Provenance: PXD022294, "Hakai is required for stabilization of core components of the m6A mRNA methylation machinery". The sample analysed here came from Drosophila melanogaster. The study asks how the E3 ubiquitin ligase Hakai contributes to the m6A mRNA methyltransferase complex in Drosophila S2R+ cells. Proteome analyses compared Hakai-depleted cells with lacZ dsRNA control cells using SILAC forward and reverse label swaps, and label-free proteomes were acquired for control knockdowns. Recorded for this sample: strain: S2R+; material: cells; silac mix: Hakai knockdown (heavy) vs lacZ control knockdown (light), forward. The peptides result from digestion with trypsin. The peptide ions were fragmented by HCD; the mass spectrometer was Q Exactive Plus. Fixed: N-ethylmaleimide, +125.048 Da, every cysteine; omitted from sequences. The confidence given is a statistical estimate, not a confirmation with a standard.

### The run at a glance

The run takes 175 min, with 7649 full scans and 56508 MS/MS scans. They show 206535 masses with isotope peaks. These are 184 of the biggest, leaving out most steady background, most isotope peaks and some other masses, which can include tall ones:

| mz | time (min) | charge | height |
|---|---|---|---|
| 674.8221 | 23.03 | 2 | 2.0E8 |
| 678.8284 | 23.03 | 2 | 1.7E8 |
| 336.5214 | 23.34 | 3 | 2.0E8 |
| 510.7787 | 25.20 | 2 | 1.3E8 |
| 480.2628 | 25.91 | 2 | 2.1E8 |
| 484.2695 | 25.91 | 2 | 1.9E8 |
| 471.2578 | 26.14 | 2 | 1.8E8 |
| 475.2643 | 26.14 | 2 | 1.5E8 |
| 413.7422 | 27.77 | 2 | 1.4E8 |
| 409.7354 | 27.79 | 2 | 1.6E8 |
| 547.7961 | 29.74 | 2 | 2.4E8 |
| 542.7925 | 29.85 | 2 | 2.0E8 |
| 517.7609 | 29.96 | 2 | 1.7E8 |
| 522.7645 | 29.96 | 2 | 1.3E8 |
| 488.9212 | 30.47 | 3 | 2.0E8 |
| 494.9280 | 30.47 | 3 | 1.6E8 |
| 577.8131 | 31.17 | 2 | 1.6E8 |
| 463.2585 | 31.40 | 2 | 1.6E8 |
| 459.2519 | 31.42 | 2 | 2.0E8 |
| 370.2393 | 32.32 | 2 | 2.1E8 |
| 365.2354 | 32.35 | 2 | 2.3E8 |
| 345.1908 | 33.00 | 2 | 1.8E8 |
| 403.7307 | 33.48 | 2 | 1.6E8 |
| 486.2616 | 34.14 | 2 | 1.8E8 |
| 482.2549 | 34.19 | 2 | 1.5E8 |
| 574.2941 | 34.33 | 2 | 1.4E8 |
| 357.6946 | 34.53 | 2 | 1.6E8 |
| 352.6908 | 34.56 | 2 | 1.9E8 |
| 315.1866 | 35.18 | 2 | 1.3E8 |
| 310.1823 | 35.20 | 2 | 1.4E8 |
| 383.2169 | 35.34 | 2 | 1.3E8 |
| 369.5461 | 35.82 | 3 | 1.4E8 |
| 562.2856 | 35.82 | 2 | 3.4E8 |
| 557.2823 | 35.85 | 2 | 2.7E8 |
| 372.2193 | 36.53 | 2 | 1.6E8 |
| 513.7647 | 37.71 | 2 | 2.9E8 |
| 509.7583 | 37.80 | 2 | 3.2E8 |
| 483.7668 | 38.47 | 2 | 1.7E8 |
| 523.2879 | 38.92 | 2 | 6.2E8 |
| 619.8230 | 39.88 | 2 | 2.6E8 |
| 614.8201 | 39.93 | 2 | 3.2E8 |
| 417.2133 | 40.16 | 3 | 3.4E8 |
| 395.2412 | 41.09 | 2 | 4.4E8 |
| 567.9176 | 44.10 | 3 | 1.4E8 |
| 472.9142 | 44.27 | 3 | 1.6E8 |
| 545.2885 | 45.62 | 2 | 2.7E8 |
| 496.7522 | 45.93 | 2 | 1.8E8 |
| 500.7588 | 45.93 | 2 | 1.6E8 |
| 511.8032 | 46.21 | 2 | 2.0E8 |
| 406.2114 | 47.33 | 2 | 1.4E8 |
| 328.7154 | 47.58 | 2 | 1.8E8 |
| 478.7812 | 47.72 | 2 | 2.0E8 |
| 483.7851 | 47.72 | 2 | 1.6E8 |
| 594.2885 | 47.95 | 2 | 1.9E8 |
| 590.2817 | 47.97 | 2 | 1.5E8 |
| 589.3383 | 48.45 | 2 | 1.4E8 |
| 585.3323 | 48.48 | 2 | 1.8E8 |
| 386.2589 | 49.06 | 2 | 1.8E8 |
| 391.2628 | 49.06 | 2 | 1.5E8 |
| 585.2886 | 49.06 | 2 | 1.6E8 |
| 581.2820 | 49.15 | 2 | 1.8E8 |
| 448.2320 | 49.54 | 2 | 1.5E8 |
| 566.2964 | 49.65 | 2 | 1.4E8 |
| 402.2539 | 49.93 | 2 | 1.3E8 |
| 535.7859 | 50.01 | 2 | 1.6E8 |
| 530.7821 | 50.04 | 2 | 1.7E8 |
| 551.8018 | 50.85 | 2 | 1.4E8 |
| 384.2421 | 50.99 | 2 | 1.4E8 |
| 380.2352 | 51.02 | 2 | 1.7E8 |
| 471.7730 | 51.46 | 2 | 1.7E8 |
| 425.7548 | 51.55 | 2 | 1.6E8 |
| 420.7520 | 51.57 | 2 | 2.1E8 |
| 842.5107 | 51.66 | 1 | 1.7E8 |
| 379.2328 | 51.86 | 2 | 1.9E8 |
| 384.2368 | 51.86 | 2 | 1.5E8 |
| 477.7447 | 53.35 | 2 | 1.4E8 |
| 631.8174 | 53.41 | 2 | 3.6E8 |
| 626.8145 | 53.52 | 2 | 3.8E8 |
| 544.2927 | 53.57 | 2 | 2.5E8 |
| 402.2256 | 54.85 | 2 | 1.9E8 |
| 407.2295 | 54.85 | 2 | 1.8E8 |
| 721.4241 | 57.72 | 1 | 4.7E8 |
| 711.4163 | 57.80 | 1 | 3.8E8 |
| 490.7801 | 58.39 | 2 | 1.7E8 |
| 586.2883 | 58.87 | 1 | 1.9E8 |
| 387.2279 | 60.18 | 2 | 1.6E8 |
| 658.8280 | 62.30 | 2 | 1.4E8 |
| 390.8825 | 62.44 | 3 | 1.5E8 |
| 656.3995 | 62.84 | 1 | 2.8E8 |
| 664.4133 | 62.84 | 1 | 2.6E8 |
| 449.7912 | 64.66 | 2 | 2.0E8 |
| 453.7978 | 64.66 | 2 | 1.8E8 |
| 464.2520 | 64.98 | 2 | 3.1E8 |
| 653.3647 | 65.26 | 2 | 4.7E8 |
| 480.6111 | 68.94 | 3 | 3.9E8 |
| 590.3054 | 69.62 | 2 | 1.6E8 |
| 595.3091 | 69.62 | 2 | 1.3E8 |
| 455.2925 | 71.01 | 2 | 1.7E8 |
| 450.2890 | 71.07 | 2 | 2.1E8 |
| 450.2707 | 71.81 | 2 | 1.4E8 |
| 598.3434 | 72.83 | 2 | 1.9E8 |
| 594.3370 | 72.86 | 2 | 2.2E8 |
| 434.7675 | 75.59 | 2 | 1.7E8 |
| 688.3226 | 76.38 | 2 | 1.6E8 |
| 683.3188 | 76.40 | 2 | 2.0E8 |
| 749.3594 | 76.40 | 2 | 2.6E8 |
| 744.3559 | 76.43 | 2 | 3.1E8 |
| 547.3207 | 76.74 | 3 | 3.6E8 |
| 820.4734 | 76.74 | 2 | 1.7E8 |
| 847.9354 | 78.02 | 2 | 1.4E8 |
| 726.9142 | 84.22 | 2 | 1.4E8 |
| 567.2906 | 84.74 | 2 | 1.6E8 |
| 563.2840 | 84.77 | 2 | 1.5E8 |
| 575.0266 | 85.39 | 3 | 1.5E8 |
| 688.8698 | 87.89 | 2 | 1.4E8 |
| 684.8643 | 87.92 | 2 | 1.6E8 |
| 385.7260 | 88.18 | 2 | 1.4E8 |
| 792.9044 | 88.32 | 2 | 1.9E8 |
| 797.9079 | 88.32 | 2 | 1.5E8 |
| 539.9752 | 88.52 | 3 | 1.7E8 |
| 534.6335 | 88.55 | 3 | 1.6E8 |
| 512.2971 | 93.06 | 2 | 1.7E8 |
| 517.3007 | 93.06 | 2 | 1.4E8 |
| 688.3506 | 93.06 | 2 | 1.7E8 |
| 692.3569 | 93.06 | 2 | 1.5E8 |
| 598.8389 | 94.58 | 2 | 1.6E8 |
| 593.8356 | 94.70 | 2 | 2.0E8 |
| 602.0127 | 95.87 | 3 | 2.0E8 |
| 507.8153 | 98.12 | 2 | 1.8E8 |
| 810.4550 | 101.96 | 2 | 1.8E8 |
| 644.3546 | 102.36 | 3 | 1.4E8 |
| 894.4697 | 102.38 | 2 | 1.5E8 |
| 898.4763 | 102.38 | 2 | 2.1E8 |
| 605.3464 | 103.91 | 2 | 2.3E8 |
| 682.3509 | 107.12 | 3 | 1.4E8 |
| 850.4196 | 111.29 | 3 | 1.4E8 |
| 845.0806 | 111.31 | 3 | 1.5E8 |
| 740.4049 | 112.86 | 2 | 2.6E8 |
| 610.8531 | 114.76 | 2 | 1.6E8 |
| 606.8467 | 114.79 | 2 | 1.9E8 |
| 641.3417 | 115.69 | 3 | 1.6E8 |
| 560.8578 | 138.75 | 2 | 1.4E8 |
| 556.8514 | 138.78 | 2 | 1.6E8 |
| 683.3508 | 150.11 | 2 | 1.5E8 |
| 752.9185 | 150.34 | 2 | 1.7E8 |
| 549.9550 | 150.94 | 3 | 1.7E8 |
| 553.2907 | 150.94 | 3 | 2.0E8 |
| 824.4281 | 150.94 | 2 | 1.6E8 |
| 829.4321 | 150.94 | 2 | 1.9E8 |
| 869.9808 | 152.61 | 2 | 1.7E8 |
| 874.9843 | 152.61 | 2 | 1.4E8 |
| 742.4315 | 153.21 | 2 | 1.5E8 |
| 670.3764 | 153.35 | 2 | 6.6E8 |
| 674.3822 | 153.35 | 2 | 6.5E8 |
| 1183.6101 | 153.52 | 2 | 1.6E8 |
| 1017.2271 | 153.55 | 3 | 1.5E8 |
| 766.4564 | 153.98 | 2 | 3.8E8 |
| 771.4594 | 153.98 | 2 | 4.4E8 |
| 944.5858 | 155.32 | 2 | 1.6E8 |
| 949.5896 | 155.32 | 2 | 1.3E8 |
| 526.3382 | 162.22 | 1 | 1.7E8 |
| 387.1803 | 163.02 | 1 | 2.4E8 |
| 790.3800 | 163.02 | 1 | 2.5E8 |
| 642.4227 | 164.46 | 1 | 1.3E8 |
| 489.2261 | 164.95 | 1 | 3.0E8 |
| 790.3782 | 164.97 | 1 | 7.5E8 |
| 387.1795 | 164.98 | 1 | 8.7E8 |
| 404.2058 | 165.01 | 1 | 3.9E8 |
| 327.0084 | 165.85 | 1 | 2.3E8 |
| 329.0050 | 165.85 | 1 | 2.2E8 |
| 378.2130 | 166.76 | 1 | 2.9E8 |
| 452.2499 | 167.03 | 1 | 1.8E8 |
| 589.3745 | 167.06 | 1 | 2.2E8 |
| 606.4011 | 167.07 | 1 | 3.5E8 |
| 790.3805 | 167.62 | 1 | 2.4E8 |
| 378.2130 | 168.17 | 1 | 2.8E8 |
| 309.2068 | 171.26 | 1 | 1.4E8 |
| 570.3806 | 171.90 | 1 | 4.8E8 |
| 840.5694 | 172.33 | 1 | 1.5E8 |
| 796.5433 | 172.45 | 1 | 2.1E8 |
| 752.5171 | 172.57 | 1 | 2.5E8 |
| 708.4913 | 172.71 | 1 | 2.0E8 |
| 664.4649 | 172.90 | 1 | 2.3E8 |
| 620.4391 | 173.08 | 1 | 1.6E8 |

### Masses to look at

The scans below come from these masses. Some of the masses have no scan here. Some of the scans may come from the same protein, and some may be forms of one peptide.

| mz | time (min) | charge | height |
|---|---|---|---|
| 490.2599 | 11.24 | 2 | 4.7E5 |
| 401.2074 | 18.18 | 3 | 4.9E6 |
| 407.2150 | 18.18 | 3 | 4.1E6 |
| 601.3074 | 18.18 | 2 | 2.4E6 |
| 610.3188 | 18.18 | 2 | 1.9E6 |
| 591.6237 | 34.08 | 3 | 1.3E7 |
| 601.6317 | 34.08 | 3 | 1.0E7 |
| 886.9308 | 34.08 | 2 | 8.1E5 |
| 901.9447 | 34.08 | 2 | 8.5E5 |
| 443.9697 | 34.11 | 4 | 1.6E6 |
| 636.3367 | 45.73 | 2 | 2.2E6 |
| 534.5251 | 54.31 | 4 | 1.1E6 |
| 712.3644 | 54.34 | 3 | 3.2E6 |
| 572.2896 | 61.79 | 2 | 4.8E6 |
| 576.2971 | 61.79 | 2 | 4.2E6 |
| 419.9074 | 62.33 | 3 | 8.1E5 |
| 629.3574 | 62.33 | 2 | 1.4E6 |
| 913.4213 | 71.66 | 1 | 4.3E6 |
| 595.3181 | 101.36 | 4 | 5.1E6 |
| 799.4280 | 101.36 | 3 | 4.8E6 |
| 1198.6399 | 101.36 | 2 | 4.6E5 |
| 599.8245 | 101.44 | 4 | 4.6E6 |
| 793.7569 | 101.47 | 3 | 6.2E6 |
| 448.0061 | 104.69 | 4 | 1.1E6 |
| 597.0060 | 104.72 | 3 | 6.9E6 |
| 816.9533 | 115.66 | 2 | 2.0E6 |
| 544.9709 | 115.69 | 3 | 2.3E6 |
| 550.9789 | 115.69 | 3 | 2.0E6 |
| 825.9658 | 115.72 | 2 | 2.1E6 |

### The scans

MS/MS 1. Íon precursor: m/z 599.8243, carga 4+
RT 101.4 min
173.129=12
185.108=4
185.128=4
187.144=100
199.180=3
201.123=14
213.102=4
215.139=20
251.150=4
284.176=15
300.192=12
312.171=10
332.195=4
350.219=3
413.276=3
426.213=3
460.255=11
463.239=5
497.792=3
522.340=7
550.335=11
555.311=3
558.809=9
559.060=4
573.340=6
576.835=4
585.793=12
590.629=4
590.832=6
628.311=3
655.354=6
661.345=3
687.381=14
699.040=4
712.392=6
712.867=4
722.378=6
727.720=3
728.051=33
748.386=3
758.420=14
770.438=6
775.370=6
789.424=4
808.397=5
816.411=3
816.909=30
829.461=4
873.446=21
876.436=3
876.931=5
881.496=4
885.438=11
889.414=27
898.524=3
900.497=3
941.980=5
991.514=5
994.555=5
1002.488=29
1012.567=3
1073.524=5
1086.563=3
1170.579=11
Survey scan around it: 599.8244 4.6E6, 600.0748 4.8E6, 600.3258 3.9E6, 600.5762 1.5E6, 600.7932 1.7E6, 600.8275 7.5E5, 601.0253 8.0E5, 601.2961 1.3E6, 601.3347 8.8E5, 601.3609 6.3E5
Interpreted peaks: y1+ (185.128); y2+ (332.195); y3+ (460.255); y4+ (573.340); y5+ (687.381); y6+ (758.420); y7+ (873.446); y8+ (1002.488); y9+ (1073.524); y10+ (1170.579); y10++ (585.793); y14++ (816.909); y15++ (885.438); y15+++ (590.629); y16++ (941.980); y17++ (991.514); y17+++ (661.345); y18+++ (699.040); y19+++ (728.051); b2+ (215.139); y14-NH3++ (808.397); y15-H2O++ (876.436); y15-NH3++ (876.931); a2+ (187.144); int LS-CO (173.129); int LS (201.123); int LH (251.150); int SIV (300.192); int VLH (350.219); int LSIV (413.276); int PDK[+8.0142]N (463.239)
What it could be: {"TLSIVLHPDK[+8.0142]NPAEDANIQFR[+10.0083]": "confident, 99%"}

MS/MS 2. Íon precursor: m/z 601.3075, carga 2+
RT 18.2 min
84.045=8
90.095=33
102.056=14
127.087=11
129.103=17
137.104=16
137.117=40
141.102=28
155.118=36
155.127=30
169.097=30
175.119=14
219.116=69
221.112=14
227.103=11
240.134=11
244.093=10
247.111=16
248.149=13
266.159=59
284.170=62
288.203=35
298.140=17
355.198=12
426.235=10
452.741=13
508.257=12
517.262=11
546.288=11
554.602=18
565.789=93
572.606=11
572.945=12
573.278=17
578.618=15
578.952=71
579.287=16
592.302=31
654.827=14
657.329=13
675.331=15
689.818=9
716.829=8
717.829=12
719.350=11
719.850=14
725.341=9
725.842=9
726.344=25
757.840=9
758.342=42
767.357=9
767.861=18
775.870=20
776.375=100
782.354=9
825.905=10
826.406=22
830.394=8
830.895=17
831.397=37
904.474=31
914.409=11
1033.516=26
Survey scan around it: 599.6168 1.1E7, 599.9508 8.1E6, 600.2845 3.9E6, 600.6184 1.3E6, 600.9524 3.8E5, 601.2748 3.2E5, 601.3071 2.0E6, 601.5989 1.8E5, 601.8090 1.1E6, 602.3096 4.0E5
Interpreted peaks: y1+ (175.119); y2+ (288.203); y4+ (546.288); y5+ (675.331); y6+ (776.375); y7+ (904.474); y7++ (452.741); y8+ (1033.516); y8++ (517.262); y9++ (565.789); b2+ (169.097); b3+ (298.140); b4+ (426.235); b8+ (914.409); y8-H2O++ (508.257); b7-H2O+ (767.357); a2+ (141.102); p-H2O++ (592.302); int PEK (355.198); immonium E-H2O (84.045); immonium E (102.056)
What it could be: {"APEKTEEELR": "confident, 99%"}

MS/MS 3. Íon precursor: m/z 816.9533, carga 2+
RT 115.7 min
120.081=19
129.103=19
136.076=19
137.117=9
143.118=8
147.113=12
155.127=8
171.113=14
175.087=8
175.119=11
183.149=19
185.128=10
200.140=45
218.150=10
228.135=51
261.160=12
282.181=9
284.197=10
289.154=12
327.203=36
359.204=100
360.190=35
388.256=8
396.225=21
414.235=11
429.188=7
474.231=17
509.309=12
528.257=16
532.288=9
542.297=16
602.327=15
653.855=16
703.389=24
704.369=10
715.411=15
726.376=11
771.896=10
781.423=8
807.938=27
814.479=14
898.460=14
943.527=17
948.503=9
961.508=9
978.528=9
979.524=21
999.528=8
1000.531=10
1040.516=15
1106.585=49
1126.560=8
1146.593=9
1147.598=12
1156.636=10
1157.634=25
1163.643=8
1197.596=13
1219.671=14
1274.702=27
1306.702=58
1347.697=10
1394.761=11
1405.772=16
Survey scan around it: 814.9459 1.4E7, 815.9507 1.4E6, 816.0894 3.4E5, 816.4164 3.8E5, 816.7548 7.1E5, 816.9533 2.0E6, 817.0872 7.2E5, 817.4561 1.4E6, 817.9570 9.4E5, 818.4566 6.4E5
Interpreted peaks: y1+ (175.119); y3+ (359.204); y4+ (474.231); y5+ (602.327); y6+ (715.411); y7+ (814.479); y8+ (943.527); y9+ (1106.585); y10+ (1219.671); y11+ (1306.702); y11++ (653.855); y12+ (1405.772); y12++ (703.389); b2+ (228.135); b3+ (327.203); b4+ (414.235); b11+ (1274.702); b4-H2O+ (396.225); b5-H2O+ (509.309); a2+ (200.140); immonium Y (136.076)
What it could be: {"NLVSIYEVLKDPSR": "confident, 99%"}

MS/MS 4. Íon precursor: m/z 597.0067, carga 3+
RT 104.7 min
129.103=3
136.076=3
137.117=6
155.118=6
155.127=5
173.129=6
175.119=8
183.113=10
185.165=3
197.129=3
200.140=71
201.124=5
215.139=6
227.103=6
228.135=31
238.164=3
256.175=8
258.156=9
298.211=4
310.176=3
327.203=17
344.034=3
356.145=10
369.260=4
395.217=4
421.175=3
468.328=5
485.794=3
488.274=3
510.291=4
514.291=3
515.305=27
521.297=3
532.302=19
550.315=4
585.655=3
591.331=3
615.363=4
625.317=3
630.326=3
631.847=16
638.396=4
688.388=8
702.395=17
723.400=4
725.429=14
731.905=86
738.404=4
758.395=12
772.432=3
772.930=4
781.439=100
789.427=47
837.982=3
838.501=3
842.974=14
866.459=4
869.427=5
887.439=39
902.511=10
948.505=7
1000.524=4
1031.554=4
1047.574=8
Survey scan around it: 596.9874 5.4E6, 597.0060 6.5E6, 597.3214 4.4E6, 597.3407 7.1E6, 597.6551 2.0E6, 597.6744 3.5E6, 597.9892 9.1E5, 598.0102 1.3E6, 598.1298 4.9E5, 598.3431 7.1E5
Relative to scan 3, this peptide measures about 156.11 Da heavier. The peaks in common include that scan's b2+, b3+ and y1+. Moved by the same mass, divided by the ion's charge: scan 3's y3+ to 515.305 (y4+ here), y4+ to 630.326 (y5+ here), y11++ to 731.905 (y12++ here), y12++ to 781.439 (y13++ here).
Interpreted peaks: y1+ (175.119); y4+ (515.305); y4++ (258.156); y5+ (630.326); y8++ (485.794); y9++ (550.315); y10++ (631.847); y11++ (688.388); y12++ (731.905); y12+++ (488.274); y13++ (781.439); y13+++ (521.297); y14++ (837.982); b2+ (228.135); b3+ (327.203); y13-H2O++ (772.432); y13-NH3++ (772.930); b3-NH3+ (310.176); b5-NH3+ (510.291); a2+ (200.140); p-NH3+++ (591.331); int SI-CO (173.129); int SI-H2O (183.113); int SI (201.124); immonium Y (136.076)
What it could be: {"NLVSIYEVLKDPSRR": "confident, 99%"}

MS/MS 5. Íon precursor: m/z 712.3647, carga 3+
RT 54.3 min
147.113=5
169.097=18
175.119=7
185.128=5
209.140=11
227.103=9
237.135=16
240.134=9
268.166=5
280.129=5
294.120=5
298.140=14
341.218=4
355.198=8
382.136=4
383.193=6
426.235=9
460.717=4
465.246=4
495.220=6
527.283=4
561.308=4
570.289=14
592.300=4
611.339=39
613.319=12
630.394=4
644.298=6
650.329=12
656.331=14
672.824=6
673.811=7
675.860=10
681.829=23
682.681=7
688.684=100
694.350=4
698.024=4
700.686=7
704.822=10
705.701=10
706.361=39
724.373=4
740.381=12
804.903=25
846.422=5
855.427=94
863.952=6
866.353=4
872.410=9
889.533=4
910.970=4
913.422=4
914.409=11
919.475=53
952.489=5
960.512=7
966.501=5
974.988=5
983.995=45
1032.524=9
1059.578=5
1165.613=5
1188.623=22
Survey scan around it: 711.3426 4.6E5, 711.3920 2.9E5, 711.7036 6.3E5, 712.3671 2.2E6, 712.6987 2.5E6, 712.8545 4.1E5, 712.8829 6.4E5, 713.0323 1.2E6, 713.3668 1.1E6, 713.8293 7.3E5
Against scan 2, this peptide measures about 933.47 Da heavier. Recurring here: that scan's b2+, b3+, b4+, b8+ and y1+. Shifted by that mass, divided by the ion's charge: that scan's y7++ to 919.475 (y15++ here), y8++ to 983.995 (y16++ here), y9++ to 1032.524 (y17++ here).
Interpreted peaks: y1+ (175.119); y8+ (952.489); y10++ (611.339); y11++ (675.860); y12++ (740.381); y13++ (804.903); y14++ (855.427); y15++ (919.475); y15+++ (613.319); y16++ (983.995); y17++ (1032.524); y17+++ (688.684); b2+ (169.097); b3+ (298.140); b4+ (426.235); b5+ (527.283); b6+ (656.331); b8+ (914.409); b10++ (592.300); y14-H2O++ (846.422); y15-NH3++ (910.970); y16-H2O++ (974.988); b3-H2O+ (280.129); p-H2O+++ (706.361); int PE (227.103); int PEK (355.198)
What it could be: {"APEKTEEELRGYSQIQTR": "confident, 99%"}

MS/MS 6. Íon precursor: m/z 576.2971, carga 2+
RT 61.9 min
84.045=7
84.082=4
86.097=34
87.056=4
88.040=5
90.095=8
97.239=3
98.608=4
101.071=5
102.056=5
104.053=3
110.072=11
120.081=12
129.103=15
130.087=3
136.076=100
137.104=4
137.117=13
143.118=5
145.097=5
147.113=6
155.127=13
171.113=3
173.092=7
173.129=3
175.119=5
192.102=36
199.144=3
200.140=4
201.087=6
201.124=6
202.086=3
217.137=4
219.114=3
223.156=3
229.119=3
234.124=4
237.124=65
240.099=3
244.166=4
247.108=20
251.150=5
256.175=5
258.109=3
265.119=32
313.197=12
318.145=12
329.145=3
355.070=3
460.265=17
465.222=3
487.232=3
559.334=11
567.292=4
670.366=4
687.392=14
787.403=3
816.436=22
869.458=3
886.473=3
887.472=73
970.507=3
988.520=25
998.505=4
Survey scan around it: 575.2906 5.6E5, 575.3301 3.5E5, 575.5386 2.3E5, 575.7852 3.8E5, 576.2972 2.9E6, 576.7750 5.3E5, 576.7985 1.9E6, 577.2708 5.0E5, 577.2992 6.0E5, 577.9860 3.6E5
Interpreted peaks: y1+ (155.127); y2+ (256.175); y3+ (313.197); y4+ (460.265); y5+ (559.334); y6+ (687.392); y7+ (816.436); y8+ (887.472); y9+ (988.520); b2+ (265.119); y1-H2O+ (137.117); y6-NH3+ (670.366); y8-H2O+ (869.458); y9-H2O+ (970.507); b2-H2O+ (247.108); b3-H2O+ (318.145); a2+ (237.124); p-H2O++ (567.292); int TA-CO (145.097); int TA (173.092); int AE (201.087); int EQ-H2O (240.099); int EQ (258.109); int AEQ (329.145); immonium E-H2O (84.045); immonium Q (101.071); immonium E (102.056); immonium F (120.081); immonium Y (136.076)
What it could be: {"YTAEQVFGTK[+8.0142]": "confident, 99%"}

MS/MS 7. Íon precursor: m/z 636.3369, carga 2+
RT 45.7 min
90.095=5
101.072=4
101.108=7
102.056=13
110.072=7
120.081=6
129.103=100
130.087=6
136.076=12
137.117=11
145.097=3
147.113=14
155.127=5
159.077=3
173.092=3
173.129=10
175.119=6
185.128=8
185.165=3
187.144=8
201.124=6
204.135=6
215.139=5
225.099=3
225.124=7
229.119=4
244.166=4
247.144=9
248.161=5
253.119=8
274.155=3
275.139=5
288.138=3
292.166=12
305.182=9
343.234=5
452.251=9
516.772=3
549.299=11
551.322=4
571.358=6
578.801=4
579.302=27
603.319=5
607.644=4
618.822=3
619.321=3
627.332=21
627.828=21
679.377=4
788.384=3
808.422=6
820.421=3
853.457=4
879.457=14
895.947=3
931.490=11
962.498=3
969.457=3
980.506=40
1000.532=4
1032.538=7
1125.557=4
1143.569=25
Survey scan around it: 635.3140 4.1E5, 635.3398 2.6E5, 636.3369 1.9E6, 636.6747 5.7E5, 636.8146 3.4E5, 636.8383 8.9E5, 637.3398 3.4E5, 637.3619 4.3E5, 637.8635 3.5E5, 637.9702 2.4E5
Interpreted peaks: y1+ (147.113); y2+ (248.161); y3+ (305.182); y4+ (452.251); y5+ (551.322); y6+ (679.377); y7+ (808.422); y8+ (879.457); y9+ (980.506); y10+ (1143.569); b2+ (292.166); b7+ (820.421); b10+ (1125.557); y1-H2O+ (129.103); y1-NH3+ (130.087); y9-H2O+ (962.498); b2-H2O+ (274.155); b2-NH3+ (275.139); a1+ (101.108); p-H2O++ (627.332); p-NH3++ (627.828); immonium Q (101.072); immonium E (102.056); immonium F (120.081); immonium Y (136.076)
What it could be: {"KYTAEQVFGTK": "confident, 99%"}

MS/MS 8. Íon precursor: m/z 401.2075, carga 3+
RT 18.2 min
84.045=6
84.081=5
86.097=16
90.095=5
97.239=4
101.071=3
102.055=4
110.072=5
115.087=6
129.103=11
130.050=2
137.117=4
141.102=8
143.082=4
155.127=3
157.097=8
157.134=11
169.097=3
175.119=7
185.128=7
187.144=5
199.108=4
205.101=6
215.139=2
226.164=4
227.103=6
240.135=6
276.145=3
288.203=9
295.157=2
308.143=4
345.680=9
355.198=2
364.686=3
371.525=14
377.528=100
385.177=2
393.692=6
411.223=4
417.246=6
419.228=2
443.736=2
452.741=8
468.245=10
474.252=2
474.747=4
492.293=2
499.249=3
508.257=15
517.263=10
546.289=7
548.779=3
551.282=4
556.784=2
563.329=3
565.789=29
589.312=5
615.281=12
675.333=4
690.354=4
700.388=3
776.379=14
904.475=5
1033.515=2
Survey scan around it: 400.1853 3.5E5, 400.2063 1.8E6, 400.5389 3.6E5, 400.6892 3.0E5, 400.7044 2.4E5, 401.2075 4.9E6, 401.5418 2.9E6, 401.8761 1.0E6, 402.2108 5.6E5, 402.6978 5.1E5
The same neutral mass as scan 2, at another charge and at about the same time. Shared peaks include that scan's y4+, y5+, y6+, y7+, y7++, y8+, y8++ and y9++.
Interpreted peaks: y1+ (175.119); y2+ (288.203); y3+ (417.246); y4+ (546.289); y5+ (675.333); y6+ (776.379); y7+ (904.475); y7++ (452.741); y8+ (1033.515); y8++ (517.263); y9++ (565.789); y9+++ (377.528); b2+ (169.097); y7-H2O++ (443.736); y8-H2O++ (508.257); y9-H2O++ (556.784); a2+ (141.102); int PEK (355.198); immonium E-H2O (84.045); immonium K-NH3 (84.081); immonium L/I (86.097); immonium E (102.055)
What it could be: {"APEKTEEELR": "confident, 99%"}

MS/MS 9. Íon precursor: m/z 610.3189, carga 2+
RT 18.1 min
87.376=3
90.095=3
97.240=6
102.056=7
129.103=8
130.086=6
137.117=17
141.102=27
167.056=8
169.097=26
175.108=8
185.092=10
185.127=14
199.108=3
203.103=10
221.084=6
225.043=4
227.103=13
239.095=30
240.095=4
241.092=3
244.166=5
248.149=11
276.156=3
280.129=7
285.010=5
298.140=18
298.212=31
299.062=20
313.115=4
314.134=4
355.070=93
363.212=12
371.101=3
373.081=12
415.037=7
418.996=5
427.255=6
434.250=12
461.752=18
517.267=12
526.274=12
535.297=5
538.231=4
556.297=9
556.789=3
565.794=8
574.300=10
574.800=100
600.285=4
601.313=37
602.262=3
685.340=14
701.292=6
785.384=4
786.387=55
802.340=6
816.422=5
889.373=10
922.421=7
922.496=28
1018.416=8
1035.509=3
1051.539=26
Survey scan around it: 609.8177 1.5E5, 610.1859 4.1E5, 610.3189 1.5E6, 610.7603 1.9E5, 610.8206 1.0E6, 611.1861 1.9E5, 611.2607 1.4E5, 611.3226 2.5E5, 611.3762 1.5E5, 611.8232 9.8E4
Compared with scan 8, this peptide measures about 18.02 Da heavier. Shared peaks include that scan's b2+. Moved by the same mass, divided by the ion's charge: that scan's y7+ to 922.496, y7++ to 461.752, y8+ to 1051.539, y8++ to 526.274, y9++ to 574.800.
Interpreted peaks: y1+ (185.127); y2+ (298.212); y3+ (427.255); y4+ (556.297); y5+ (685.340); y6+ (786.387); y7+ (922.496); y7++ (461.752); y8+ (1051.539); y8++ (526.274); y9++ (574.800); b2+ (169.097); b3+ (298.140); b4+ (434.250); b5+ (535.297); b8+ (922.421); b9+ (1035.509); y8-H2O++ (517.267); y9-H2O++ (565.794); b3-H2O+ (280.129); a2+ (141.102); p-H2O++ (601.313); int PE-CO (199.108); int PE (227.103); int PEK[+8.0142] (363.212); immonium E (102.056)
What it could be: {"APEK[+8.0142]TEEELR[+10.0083]": "confident, 99%"}

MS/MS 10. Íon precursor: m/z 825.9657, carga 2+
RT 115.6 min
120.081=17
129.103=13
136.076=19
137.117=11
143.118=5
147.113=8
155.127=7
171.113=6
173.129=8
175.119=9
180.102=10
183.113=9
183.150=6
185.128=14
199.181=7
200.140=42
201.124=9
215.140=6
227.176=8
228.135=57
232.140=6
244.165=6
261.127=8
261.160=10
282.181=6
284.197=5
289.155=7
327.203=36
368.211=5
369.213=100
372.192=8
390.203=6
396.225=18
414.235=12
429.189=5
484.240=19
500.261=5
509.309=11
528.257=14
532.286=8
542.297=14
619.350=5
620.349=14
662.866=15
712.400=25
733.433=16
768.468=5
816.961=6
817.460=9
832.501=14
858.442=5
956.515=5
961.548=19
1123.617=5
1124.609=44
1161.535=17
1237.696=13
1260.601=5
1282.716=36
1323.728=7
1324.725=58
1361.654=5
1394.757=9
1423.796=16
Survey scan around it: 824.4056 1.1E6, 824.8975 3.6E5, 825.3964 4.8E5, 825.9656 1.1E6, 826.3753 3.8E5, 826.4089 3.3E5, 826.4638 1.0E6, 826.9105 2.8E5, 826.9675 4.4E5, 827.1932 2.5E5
Against scan 3, this peptide measures about 18.02 Da heavier. Recurring here: scan 3's b2+, b3+ and b4+. Moved by the same mass: that scan's y5+ to 620.349, y6+ to 733.433, y7+ to 832.501, y8+ to 961.548, y9+ to 1124.609.
Interpreted peaks: y1+ (185.128); y3+ (369.213); y4+ (484.240); y5+ (620.349); y6+ (733.433); y7+ (832.501); y8+ (961.548); y9+ (1124.609); y10+ (1237.696); y10++ (619.350); y11+ (1324.725); y11++ (662.866); y12+ (1423.796); y12++ (712.400); b2+ (228.135); b3+ (327.203); b4+ (414.235); b11+ (1282.716); b4-H2O+ (396.225); b5-H2O+ (509.309); a2+ (200.140); p-H2O++ (816.961); int SI-CO (173.129); int SI-H2O (183.113); int SI (201.124); immonium Y (136.076); p-H2O++ iso1 (817.460)
What it could be: {"NLVSIYEVLK[+8.0142]DPSR[+10.0083]": "confident, 99%"}

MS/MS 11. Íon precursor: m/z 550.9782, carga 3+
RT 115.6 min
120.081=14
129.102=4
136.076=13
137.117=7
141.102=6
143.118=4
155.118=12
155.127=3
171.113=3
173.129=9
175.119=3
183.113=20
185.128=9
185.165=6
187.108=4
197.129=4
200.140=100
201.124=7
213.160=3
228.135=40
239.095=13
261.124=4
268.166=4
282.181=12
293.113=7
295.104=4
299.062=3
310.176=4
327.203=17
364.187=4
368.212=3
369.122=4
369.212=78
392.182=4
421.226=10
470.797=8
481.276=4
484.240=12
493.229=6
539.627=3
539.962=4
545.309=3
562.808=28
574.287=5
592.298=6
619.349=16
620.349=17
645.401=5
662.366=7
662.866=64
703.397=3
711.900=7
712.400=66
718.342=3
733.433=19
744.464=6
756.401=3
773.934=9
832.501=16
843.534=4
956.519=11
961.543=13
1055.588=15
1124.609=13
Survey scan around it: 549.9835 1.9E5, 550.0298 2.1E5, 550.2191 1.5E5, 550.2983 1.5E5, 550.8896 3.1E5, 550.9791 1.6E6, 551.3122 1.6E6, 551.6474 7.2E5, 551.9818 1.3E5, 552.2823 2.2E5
The same neutral mass as scan 10, in a different charge state and at about the same time. Recurring here: that scan's y5+, y6+, y7+, y8+, y9+, y10++, y11++ and y12++.
Interpreted peaks: y1+ (185.128); y3+ (369.212); y4+ (484.240); y5+ (620.349); y6+ (733.433); y7+ (832.501); y8+ (961.543); y8++ (481.276); y9+ (1124.609); y9++ (562.808); y10++ (619.349); y11++ (662.866); y12++ (712.400); b2+ (228.135); b3+ (327.203); y12-H2O++ (703.397); b3-NH3+ (310.176); a2+ (200.140); int SI-CO (173.129); int SI-H2O (183.113); int LV-CO (185.165); int VS (187.108); int SI (201.124); int LV (213.160); int YE (293.113); int SIY (364.187); int YEV (392.182); int SIYE (493.229); immonium Y (136.076)
What it could be: {"NLVSIYEVLK[+8.0142]DPSR[+10.0083]": "confident, 99%"}

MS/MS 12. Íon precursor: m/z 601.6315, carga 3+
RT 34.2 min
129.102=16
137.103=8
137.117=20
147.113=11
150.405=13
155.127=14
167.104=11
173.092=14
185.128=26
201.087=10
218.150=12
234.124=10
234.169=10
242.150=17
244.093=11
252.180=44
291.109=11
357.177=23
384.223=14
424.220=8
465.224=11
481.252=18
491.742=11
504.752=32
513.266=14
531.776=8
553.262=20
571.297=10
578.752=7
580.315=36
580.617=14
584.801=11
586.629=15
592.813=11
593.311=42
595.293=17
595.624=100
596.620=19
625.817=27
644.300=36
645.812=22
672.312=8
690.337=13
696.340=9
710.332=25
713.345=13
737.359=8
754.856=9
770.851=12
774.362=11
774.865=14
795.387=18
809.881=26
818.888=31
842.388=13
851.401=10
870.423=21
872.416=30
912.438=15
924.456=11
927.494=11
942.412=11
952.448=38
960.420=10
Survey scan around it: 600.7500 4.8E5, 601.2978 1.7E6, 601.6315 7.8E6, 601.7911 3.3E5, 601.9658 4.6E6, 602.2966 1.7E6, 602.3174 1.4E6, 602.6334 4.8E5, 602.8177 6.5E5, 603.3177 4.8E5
Interpreted peaks: y1+ (185.128); y3+ (384.223); y4+ (513.266); y6+ (713.345); y6++ (357.177); y7+ (842.388); y8++ (504.752); y10++ (625.817); y11++ (690.337); y12++ (754.856); y13++ (818.888); b3+ (424.220); b4+ (553.262); b6+ (795.387); b7++ (481.252); b10++ (645.812); b11++ (710.332); b12++ (774.362); b13++ (809.881); p-H2O+++ (595.624); int EA-CO (173.092); int EA (201.087); b12++ iso1 (774.865)
What it could be: {"R[+10.0083]QEELER[+10.0083]EAEEQAR[+10.0083]": "confident, 99%"}

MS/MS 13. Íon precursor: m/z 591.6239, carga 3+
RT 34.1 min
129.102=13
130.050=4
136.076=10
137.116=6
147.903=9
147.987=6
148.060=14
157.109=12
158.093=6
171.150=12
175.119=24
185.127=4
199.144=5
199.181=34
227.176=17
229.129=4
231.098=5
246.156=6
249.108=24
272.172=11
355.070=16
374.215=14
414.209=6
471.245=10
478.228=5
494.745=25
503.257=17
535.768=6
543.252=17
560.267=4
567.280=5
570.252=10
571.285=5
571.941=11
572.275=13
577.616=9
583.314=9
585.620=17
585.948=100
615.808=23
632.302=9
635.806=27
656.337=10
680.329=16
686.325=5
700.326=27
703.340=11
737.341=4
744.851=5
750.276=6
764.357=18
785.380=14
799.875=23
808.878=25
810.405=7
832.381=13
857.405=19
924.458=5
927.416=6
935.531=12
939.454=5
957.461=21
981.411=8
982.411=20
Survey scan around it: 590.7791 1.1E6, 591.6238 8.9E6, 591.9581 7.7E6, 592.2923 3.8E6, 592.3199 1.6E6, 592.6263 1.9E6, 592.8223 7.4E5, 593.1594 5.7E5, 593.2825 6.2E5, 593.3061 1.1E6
Interpreted peaks: y1+ (175.119); y2+ (246.156); y3+ (374.215); y4+ (503.257); y5+ (632.302); y6+ (703.340); y7+ (832.381); y8++ (494.745); y10++ (615.808); y11++ (680.329); y12++ (744.851); y13++ (808.878); b3+ (414.209); b4+ (543.252); b5+ (656.337); b6+ (785.380); b7++ (471.245); b8++ (535.768); b9++ (571.285); b10++ (635.806); b11++ (700.326); b12++ (764.357); b13++ (799.875); y1-H2O+ (157.109); y1-NH3+ (158.093); y2-NH3+ (229.129); b7-NH3+ (924.458); p-H2O+++ (585.620); p-NH3+++ (585.948)
What it could be: {"RQEELEREAEEQAR": "confident, 99%"}

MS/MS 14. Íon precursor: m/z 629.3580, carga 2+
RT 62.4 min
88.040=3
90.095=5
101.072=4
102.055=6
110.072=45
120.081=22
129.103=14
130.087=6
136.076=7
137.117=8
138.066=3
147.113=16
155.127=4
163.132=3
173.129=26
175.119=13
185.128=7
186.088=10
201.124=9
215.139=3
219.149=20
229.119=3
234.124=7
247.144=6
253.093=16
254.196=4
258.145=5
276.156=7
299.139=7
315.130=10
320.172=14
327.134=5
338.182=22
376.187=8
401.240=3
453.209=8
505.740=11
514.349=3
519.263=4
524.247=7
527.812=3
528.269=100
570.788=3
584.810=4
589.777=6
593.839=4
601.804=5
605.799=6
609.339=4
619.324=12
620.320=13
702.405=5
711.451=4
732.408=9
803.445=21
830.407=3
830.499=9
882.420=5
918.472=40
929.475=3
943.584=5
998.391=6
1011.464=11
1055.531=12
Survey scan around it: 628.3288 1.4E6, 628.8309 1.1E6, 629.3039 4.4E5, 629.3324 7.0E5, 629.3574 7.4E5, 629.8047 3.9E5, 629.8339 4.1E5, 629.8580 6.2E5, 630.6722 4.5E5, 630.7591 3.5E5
Interpreted peaks: y1+ (147.113); y2+ (276.156); y6+ (702.405); y7+ (830.499); y8+ (943.584); y10++ (593.839); b2+ (186.088); b3+ (315.130); y1-H2O+ (129.103); y1-NH3+ (130.087); y2-H2O+ (258.145); y9-H2O++ (527.812); immonium E (102.055)
What it could be: {"ANELKELALEK": "probable, 90%"}

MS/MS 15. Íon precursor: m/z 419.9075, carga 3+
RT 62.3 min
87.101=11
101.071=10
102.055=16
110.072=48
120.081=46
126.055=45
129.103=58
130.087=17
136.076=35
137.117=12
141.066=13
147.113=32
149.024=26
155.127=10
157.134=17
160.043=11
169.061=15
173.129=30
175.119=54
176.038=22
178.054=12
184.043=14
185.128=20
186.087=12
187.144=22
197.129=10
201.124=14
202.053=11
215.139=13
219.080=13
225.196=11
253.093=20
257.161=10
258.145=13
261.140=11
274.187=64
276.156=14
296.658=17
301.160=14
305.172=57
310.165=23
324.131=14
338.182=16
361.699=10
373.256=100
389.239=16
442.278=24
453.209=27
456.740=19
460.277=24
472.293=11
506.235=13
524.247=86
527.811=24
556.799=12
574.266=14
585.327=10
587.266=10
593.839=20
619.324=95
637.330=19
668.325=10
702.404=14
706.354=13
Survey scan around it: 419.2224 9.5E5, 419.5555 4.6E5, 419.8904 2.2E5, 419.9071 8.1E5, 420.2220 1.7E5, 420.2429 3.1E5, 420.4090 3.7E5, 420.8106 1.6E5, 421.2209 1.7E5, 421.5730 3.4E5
Same neutral mass as scan 14, at another charge and at about the same time. The peaks in common include that scan's b2+, y1+, y2+, y6+ and y10++.
Interpreted peaks: y1+ (147.113); y2+ (276.156); y3+ (389.239); y4+ (460.277); y6+ (702.404); y8++ (472.293); y10++ (593.839); b2+ (186.087); y1-H2O+ (129.103); y1-NH3+ (130.087); y2-H2O+ (258.145); y9-H2O++ (527.811); y10-NH3++ (585.327); b2-NH3+ (169.061); b6-NH3+ (668.325); immonium E (102.055)
What it could be: {"ANELKELALEK": "confident, 99%"}

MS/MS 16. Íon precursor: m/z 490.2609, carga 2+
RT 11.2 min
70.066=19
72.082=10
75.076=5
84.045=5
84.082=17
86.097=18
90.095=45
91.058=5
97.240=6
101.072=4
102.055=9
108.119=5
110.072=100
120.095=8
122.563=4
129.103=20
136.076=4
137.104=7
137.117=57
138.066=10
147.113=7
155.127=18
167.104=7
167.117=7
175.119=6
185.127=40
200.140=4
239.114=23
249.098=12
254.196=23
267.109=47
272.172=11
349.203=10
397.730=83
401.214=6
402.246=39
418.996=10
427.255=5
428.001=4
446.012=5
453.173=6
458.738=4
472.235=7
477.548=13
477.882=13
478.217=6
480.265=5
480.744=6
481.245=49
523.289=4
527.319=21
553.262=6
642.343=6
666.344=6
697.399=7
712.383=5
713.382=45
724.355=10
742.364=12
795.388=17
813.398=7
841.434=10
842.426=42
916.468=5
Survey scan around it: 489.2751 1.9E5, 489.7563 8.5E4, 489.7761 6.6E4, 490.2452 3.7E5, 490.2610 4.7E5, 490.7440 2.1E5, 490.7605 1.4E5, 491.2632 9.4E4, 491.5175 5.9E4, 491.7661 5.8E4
Interpreted peaks: y1+ (185.127); y3+ (427.255); y6+ (813.398); b4+ (553.262); b5+ (666.344); b6+ (795.388); y1-H2O+ (167.117); immonium E-H2O (84.045); immonium L/I (86.097); immonium Q (101.072); immonium E (102.055)
What it could be: {"R[+10.0083]QEELER[+10.0083]": "unlikely, 25%"}

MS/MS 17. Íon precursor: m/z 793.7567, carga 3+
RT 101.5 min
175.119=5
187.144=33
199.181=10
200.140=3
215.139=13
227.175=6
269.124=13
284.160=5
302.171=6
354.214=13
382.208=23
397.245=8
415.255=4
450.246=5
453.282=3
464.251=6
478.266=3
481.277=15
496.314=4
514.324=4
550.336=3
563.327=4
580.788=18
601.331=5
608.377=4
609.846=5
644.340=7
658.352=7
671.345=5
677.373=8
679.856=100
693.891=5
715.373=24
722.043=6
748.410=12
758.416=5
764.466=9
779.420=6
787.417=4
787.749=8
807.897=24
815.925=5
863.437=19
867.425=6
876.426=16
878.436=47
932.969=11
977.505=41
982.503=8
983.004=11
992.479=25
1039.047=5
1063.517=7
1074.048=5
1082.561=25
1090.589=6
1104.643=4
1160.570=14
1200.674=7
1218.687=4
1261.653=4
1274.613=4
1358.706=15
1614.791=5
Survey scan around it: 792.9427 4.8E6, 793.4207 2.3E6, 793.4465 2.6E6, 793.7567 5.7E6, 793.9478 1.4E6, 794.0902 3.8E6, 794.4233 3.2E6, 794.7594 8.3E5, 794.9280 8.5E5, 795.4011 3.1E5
Interpreted peaks: y1+ (175.119); y3+ (450.246); y4+ (563.327); y5+ (677.373); y6+ (748.410); y7+ (863.437); y8+ (992.479); y9+ (1063.517); y10+ (1160.570); y10++ (580.788); y11+ (1274.613); y14+ (1614.791); y14++ (807.897); y15++ (876.426); y16++ (932.969); y17++ (982.503); y18++ (1039.047); y19++ (1082.561); y19+++ (722.043); b2+ (215.139); b3+ (302.171); b4+ (415.255); b5+ (514.324); b7+ (764.466); b10+ (1104.643); b11+ (1218.687); b11++ (609.846); b13++ (693.891); b14++ (758.416); b15++ (815.925); y15-H2O++ (867.425); y19-NH3++ (1074.048); b3-H2O+ (284.160); b4-H2O+ (397.245); b5-H2O+ (496.314); b11-H2O+ (1200.674); b11-NH3++ (601.331); a2+ (187.144); p-H2O+++ (787.417); p-NH3+++ (787.749); y17++ iso1 (983.004)
What it could be: {"TLSIVLHPDKNPAEDANIQFR picked at isotope +1": "confident, 99%"}

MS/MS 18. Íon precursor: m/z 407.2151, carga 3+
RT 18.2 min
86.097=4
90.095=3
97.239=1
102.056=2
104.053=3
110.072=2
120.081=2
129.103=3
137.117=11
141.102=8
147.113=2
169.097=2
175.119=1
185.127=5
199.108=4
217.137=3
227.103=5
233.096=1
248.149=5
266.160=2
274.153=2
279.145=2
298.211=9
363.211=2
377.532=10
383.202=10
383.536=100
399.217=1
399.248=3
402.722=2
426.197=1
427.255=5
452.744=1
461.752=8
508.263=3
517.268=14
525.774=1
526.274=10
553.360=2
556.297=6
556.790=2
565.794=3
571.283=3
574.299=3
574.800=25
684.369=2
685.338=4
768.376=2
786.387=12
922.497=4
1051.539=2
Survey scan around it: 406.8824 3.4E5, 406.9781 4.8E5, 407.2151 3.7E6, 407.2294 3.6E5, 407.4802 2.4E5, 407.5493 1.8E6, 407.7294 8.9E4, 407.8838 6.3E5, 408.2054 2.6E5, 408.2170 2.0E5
The same neutral mass as scan 9, at another charge and at about the same time. Recurring here: scan 9's y4+, y5+, y6+, y7+, y7++, y8+, y8++ and y9++.
Interpreted peaks: y1+ (185.127); y2+ (298.211); y3+ (427.255); y4+ (556.297); y5+ (685.338); y6+ (786.387); y7+ (922.497); y7++ (461.752); y8+ (1051.539); y8++ (526.274); y9++ (574.800); y9+++ (383.536); b2+ (169.097); y6-H2O+ (768.376); y7-H2O++ (452.744); y8-H2O++ (517.268); y9-H2O++ (565.794); a2+ (141.102); int PEK[+8.0142] (363.211); immonium L/I (86.097); immonium E (102.056)
What it could be: {"APEK[+8.0142]TEEELR[+10.0083]": "confident, 99%"}

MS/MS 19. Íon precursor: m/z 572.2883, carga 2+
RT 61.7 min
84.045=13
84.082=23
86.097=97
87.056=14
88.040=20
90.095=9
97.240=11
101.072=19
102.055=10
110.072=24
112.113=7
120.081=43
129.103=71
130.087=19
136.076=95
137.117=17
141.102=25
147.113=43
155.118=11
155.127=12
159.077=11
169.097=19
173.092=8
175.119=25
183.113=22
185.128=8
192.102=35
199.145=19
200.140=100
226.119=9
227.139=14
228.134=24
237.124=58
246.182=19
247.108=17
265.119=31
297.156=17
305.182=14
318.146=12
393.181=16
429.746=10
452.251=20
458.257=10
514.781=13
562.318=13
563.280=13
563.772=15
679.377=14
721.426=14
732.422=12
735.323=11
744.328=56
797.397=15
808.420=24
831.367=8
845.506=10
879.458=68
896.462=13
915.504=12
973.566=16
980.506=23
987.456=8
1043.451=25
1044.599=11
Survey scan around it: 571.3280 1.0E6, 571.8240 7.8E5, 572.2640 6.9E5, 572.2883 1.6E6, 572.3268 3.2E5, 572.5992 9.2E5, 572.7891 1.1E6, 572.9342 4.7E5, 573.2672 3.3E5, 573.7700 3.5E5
Compared with scan 6, the neutral mass is about 8.02 Da lighter. Recurring here: that scan's b2+. Shifted by that mass: that scan's y1+ to 147.113, y3+ to 305.182, y4+ to 452.251, y6+ to 679.377, y7+ to 808.420.
Interpreted peaks: y1+ (147.113); y3+ (305.182); y4+ (452.251); y6+ (679.377); y7+ (808.420); y8+ (879.458); y9+ (980.506); b2+ (265.119); y1-H2O+ (129.103); y1-NH3+ (130.087); b2-H2O+ (247.108); b3-H2O+ (318.146); a2+ (237.124); p-H2O++ (563.280); p-NH3++ (563.772); immonium E-H2O (84.045); immonium K-NH3 (84.082); immonium Q (101.072); immonium E (102.055); immonium F (120.081); immonium Y (136.076)
What it could be: {"YTAEQVFGTK": "confident, 99%"}

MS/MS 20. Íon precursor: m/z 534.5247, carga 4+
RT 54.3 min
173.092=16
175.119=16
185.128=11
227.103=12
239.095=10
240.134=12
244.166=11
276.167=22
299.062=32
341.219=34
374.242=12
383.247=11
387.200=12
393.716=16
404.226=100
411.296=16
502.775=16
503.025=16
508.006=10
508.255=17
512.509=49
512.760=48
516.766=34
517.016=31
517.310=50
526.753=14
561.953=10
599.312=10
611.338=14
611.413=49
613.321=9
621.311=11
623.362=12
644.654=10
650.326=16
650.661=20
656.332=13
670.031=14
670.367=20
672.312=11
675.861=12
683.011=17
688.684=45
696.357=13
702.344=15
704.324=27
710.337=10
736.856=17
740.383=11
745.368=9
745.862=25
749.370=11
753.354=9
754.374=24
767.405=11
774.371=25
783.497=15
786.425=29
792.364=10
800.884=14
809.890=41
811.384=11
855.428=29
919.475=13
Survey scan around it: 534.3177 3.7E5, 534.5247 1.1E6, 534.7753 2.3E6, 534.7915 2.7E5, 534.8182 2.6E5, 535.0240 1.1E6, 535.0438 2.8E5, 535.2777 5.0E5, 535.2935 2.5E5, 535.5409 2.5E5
The same neutral mass as scan 5, in a different charge state and at about the same time. Shared peaks include scan 5's y1+, y10++, y11++, y12++, y14++, y15++, y15+++ and y17+++.
Interpreted peaks: y1+ (175.119); y2+ (276.167); y3+ (404.226); y4+ (517.310); y10++ (611.338); y11++ (675.861); y12++ (740.383); y14++ (855.428); y15++ (919.475); y15+++ (613.321); y17+++ (688.684); y17++++ (516.766); b6+ (656.332); b12++ (702.344); b13++ (745.862); b14++ (809.890); y3-NH3+ (387.200); b13-H2O++ (736.856); b14-H2O++ (800.884); y17++++ iso1 (517.016)
What it could be: {"APEKTEEELRGYSQIQTR": "confident, 99%"}

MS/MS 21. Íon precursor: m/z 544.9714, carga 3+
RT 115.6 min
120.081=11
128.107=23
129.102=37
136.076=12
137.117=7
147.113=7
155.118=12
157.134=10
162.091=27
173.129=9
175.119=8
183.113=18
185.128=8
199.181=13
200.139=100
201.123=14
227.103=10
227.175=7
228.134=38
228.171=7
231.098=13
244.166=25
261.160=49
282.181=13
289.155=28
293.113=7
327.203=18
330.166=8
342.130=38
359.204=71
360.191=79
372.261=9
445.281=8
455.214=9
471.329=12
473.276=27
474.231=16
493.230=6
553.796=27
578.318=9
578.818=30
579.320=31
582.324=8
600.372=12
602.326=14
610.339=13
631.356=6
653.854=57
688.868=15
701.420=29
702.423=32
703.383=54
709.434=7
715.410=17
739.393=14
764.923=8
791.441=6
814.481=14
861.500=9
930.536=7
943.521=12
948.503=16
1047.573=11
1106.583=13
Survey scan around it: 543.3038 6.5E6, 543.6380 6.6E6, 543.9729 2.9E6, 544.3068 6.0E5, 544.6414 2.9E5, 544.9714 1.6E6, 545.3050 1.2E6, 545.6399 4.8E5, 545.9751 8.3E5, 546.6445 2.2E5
Same neutral mass as scan 3, at another charge and at about the same time. The peaks in common include that scan's y4+, y5+, y6+, y7+, y8+, y9+, y11++ and y12++.
Interpreted peaks: y1+ (175.119); y3+ (359.204); y4+ (474.231); y5+ (602.326); y6+ (715.410); y7+ (814.481); y8+ (943.521); y9+ (1106.583); y9++ (553.796); y10++ (610.339); y11++ (653.854); y12++ (703.383); b2+ (228.134); b3+ (327.203); a2+ (200.139); int SIYE (493.230); immonium Y (136.076)
What it could be: {"NLVSIYEVLKDPSR": "confident, 99%"}

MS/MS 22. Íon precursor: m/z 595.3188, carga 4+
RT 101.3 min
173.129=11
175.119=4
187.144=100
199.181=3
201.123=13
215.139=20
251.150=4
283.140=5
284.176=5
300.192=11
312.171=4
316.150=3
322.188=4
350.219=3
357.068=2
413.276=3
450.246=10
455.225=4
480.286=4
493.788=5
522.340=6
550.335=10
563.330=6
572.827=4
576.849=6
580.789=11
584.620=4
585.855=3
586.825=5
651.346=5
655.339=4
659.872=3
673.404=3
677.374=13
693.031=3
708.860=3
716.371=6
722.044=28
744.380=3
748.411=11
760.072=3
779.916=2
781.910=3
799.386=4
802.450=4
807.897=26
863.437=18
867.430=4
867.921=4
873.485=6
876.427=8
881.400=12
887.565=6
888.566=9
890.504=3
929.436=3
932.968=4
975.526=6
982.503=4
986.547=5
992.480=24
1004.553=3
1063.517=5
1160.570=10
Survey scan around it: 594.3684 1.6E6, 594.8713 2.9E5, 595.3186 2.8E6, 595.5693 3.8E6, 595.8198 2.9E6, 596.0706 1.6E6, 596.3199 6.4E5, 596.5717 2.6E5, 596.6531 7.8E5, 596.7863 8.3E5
Against scan 1, the neutral mass is about 18.02 Da lighter. Shared peaks include that scan's b2+. Shifted by that mass, divided by the ion's charge: that scan's y14++ to 807.897, y15++ to 876.427, y15+++ to 584.620, y16++ to 932.968, y17++ to 982.503.
Interpreted peaks: y1+ (175.119); y2+ (322.188); y3+ (450.246); y4+ (563.330); y5+ (677.374); y6+ (748.411); y7+ (863.437); y8+ (992.480); y9+ (1063.517); y10+ (1160.570); y10++ (580.789); y14++ (807.897); y15++ (876.427); y15+++ (584.620); y16++ (932.968); y17++ (982.503); y17+++ (655.339); y18+++ (693.031); y19+++ (722.044); b2+ (215.139); y14-NH3++ (799.386); y15-NH3++ (867.921); a2+ (187.144); int LS-CO (173.129); int LS (201.123); int LH (251.150); int NPA (283.140); int SIV (300.192); int VLH (350.219); int LSIV (413.276); int PDKN (455.225)
What it could be: {"TLSIVLHPDKNPAEDANIQFR": "confident, 99%"}

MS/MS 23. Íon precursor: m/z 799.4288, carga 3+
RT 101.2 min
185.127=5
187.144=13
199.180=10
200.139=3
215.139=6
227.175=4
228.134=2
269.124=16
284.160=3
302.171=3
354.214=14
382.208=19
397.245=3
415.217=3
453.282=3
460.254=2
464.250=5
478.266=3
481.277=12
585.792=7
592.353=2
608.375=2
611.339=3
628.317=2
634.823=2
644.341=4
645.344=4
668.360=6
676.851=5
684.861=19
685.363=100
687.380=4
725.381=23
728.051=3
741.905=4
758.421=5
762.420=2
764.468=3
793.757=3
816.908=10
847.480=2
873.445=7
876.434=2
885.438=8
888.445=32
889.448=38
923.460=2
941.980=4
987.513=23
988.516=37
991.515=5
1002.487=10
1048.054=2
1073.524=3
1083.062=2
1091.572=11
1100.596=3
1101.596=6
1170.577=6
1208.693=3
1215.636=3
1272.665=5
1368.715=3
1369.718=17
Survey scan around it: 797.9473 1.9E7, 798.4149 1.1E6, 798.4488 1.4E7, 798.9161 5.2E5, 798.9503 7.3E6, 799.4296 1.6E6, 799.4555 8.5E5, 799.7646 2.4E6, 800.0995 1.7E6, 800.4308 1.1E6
The same neutral mass as scan 1, at another charge and at about the same time. Recurring here: scan 1's y9+, y10+, y10++, y14++, y15++, y16++, y17++ and y19+++.
Interpreted peaks: y1+ (185.127); y3+ (460.254); y5+ (687.380); y6+ (758.421); y7+ (873.445); y8+ (1002.487); y9+ (1073.524); y10+ (1170.577); y10++ (585.792); y14++ (816.908); y15++ (885.438); y16++ (941.980); y17++ (991.515); y18++ (1048.054); y19++ (1091.572); y19+++ (728.051); b2+ (215.139); b3+ (302.171); b7+ (764.468); b14++ (762.420); y15-H2O++ (876.434); y19-NH3++ (1083.062); b3-H2O+ (284.160); b4-H2O+ (397.245); b11-H2O+ (1208.693); a2+ (187.144); p-NH3+++ (793.757)
What it could be: {"TLSIVLHPDK[+8.0142]NPAEDANIQFR[+10.0083]": "confident, 99%"}

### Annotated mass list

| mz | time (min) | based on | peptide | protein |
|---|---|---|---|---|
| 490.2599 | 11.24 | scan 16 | R[+10.0083]QEELER[+10.0083] (only a guess) | GH07340p (Q9VWL4), if the peptide is right |
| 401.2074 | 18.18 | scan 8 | APEKTEEELR | GH07340p (Q9VWL4) |
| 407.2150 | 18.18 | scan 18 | APEK[+8.0142]TEEELR[+10.0083] | GH07340p (Q9VWL4) |
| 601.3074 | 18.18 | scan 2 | APEKTEEELR | GH07340p (Q9VWL4) |
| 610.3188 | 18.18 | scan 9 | APEK[+8.0142]TEEELR[+10.0083] | GH07340p (Q9VWL4) |
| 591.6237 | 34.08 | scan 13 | RQEELEREAEEQAR | GH07340p (Q9VWL4) |
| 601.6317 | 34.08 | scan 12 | R[+10.0083]QEELER[+10.0083]EAEEQAR[+10.0083] | GH07340p (Q9VWL4) |
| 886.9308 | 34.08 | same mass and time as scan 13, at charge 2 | RQEELEREAEEQAR | GH07340p (Q9VWL4) |
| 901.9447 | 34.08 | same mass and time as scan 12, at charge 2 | R[+10.0083]QEELER[+10.0083]EAEEQAR[+10.0083] | GH07340p (Q9VWL4) |
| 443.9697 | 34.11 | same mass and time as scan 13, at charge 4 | RQEELEREAEEQAR | GH07340p (Q9VWL4) |
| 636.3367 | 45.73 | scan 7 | KYTAEQVFGTK | GH07340p (Q9VWL4) |
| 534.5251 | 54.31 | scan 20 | APEKTEEELRGYSQIQTR | GH07340p (Q9VWL4) |
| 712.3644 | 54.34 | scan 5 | APEKTEEELRGYSQIQTR | GH07340p (Q9VWL4) |
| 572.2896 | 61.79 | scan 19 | YTAEQVFGTK | GH07340p (Q9VWL4) |
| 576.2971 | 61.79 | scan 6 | YTAEQVFGTK[+8.0142] | GH07340p (Q9VWL4) |
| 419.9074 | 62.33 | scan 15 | ANELKELALEK | GH07340p (Q9VWL4) |
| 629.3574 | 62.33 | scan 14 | ANELKELALEK | GH07340p (Q9VWL4) |
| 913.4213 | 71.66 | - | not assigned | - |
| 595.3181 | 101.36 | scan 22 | TLSIVLHPDKNPAEDANIQFR | GH07340p (Q9VWL4) |
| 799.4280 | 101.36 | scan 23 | TLSIVLHPDK[+8.0142]NPAEDANIQFR[+10.0083] | GH07340p (Q9VWL4) |
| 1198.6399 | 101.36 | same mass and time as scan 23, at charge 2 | TLSIVLHPDK[+8.0142]NPAEDANIQFR[+10.0083] | GH07340p (Q9VWL4) |
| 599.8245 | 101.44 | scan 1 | TLSIVLHPDK[+8.0142]NPAEDANIQFR[+10.0083] | GH07340p (Q9VWL4) |
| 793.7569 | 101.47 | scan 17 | TLSIVLHPDKNPAEDANIQFR picked at isotope +1 | GH07340p (Q9VWL4) |
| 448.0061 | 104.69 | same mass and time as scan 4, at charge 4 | NLVSIYEVLKDPSRR | GH07340p (Q9VWL4) |
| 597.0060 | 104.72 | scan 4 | NLVSIYEVLKDPSRR | GH07340p (Q9VWL4) |
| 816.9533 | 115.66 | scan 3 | NLVSIYEVLKDPSR | GH07340p (Q9VWL4) |
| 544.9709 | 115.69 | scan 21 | NLVSIYEVLKDPSR | GH07340p (Q9VWL4) |
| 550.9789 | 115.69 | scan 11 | NLVSIYEVLK[+8.0142]DPSR[+10.0083] | GH07340p (Q9VWL4) |
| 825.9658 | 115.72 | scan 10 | NLVSIYEVLK[+8.0142]DPSR[+10.0083] | GH07340p (Q9VWL4) |

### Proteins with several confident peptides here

- Scans 1, 2, 3, 4, 5, 6, 7, 8, 9, 10, 11, 12, 13, 14, 15, 17, 18, 19, 20, 21, 22 and 23: 9 peptides of GH07340p (Dmel\CG7556, Q9VWL4). These scans cover residues 62-97, 153-163, 214-224, 234-247 and 265-282 of its 522 residues. Scan 16 may belong here too.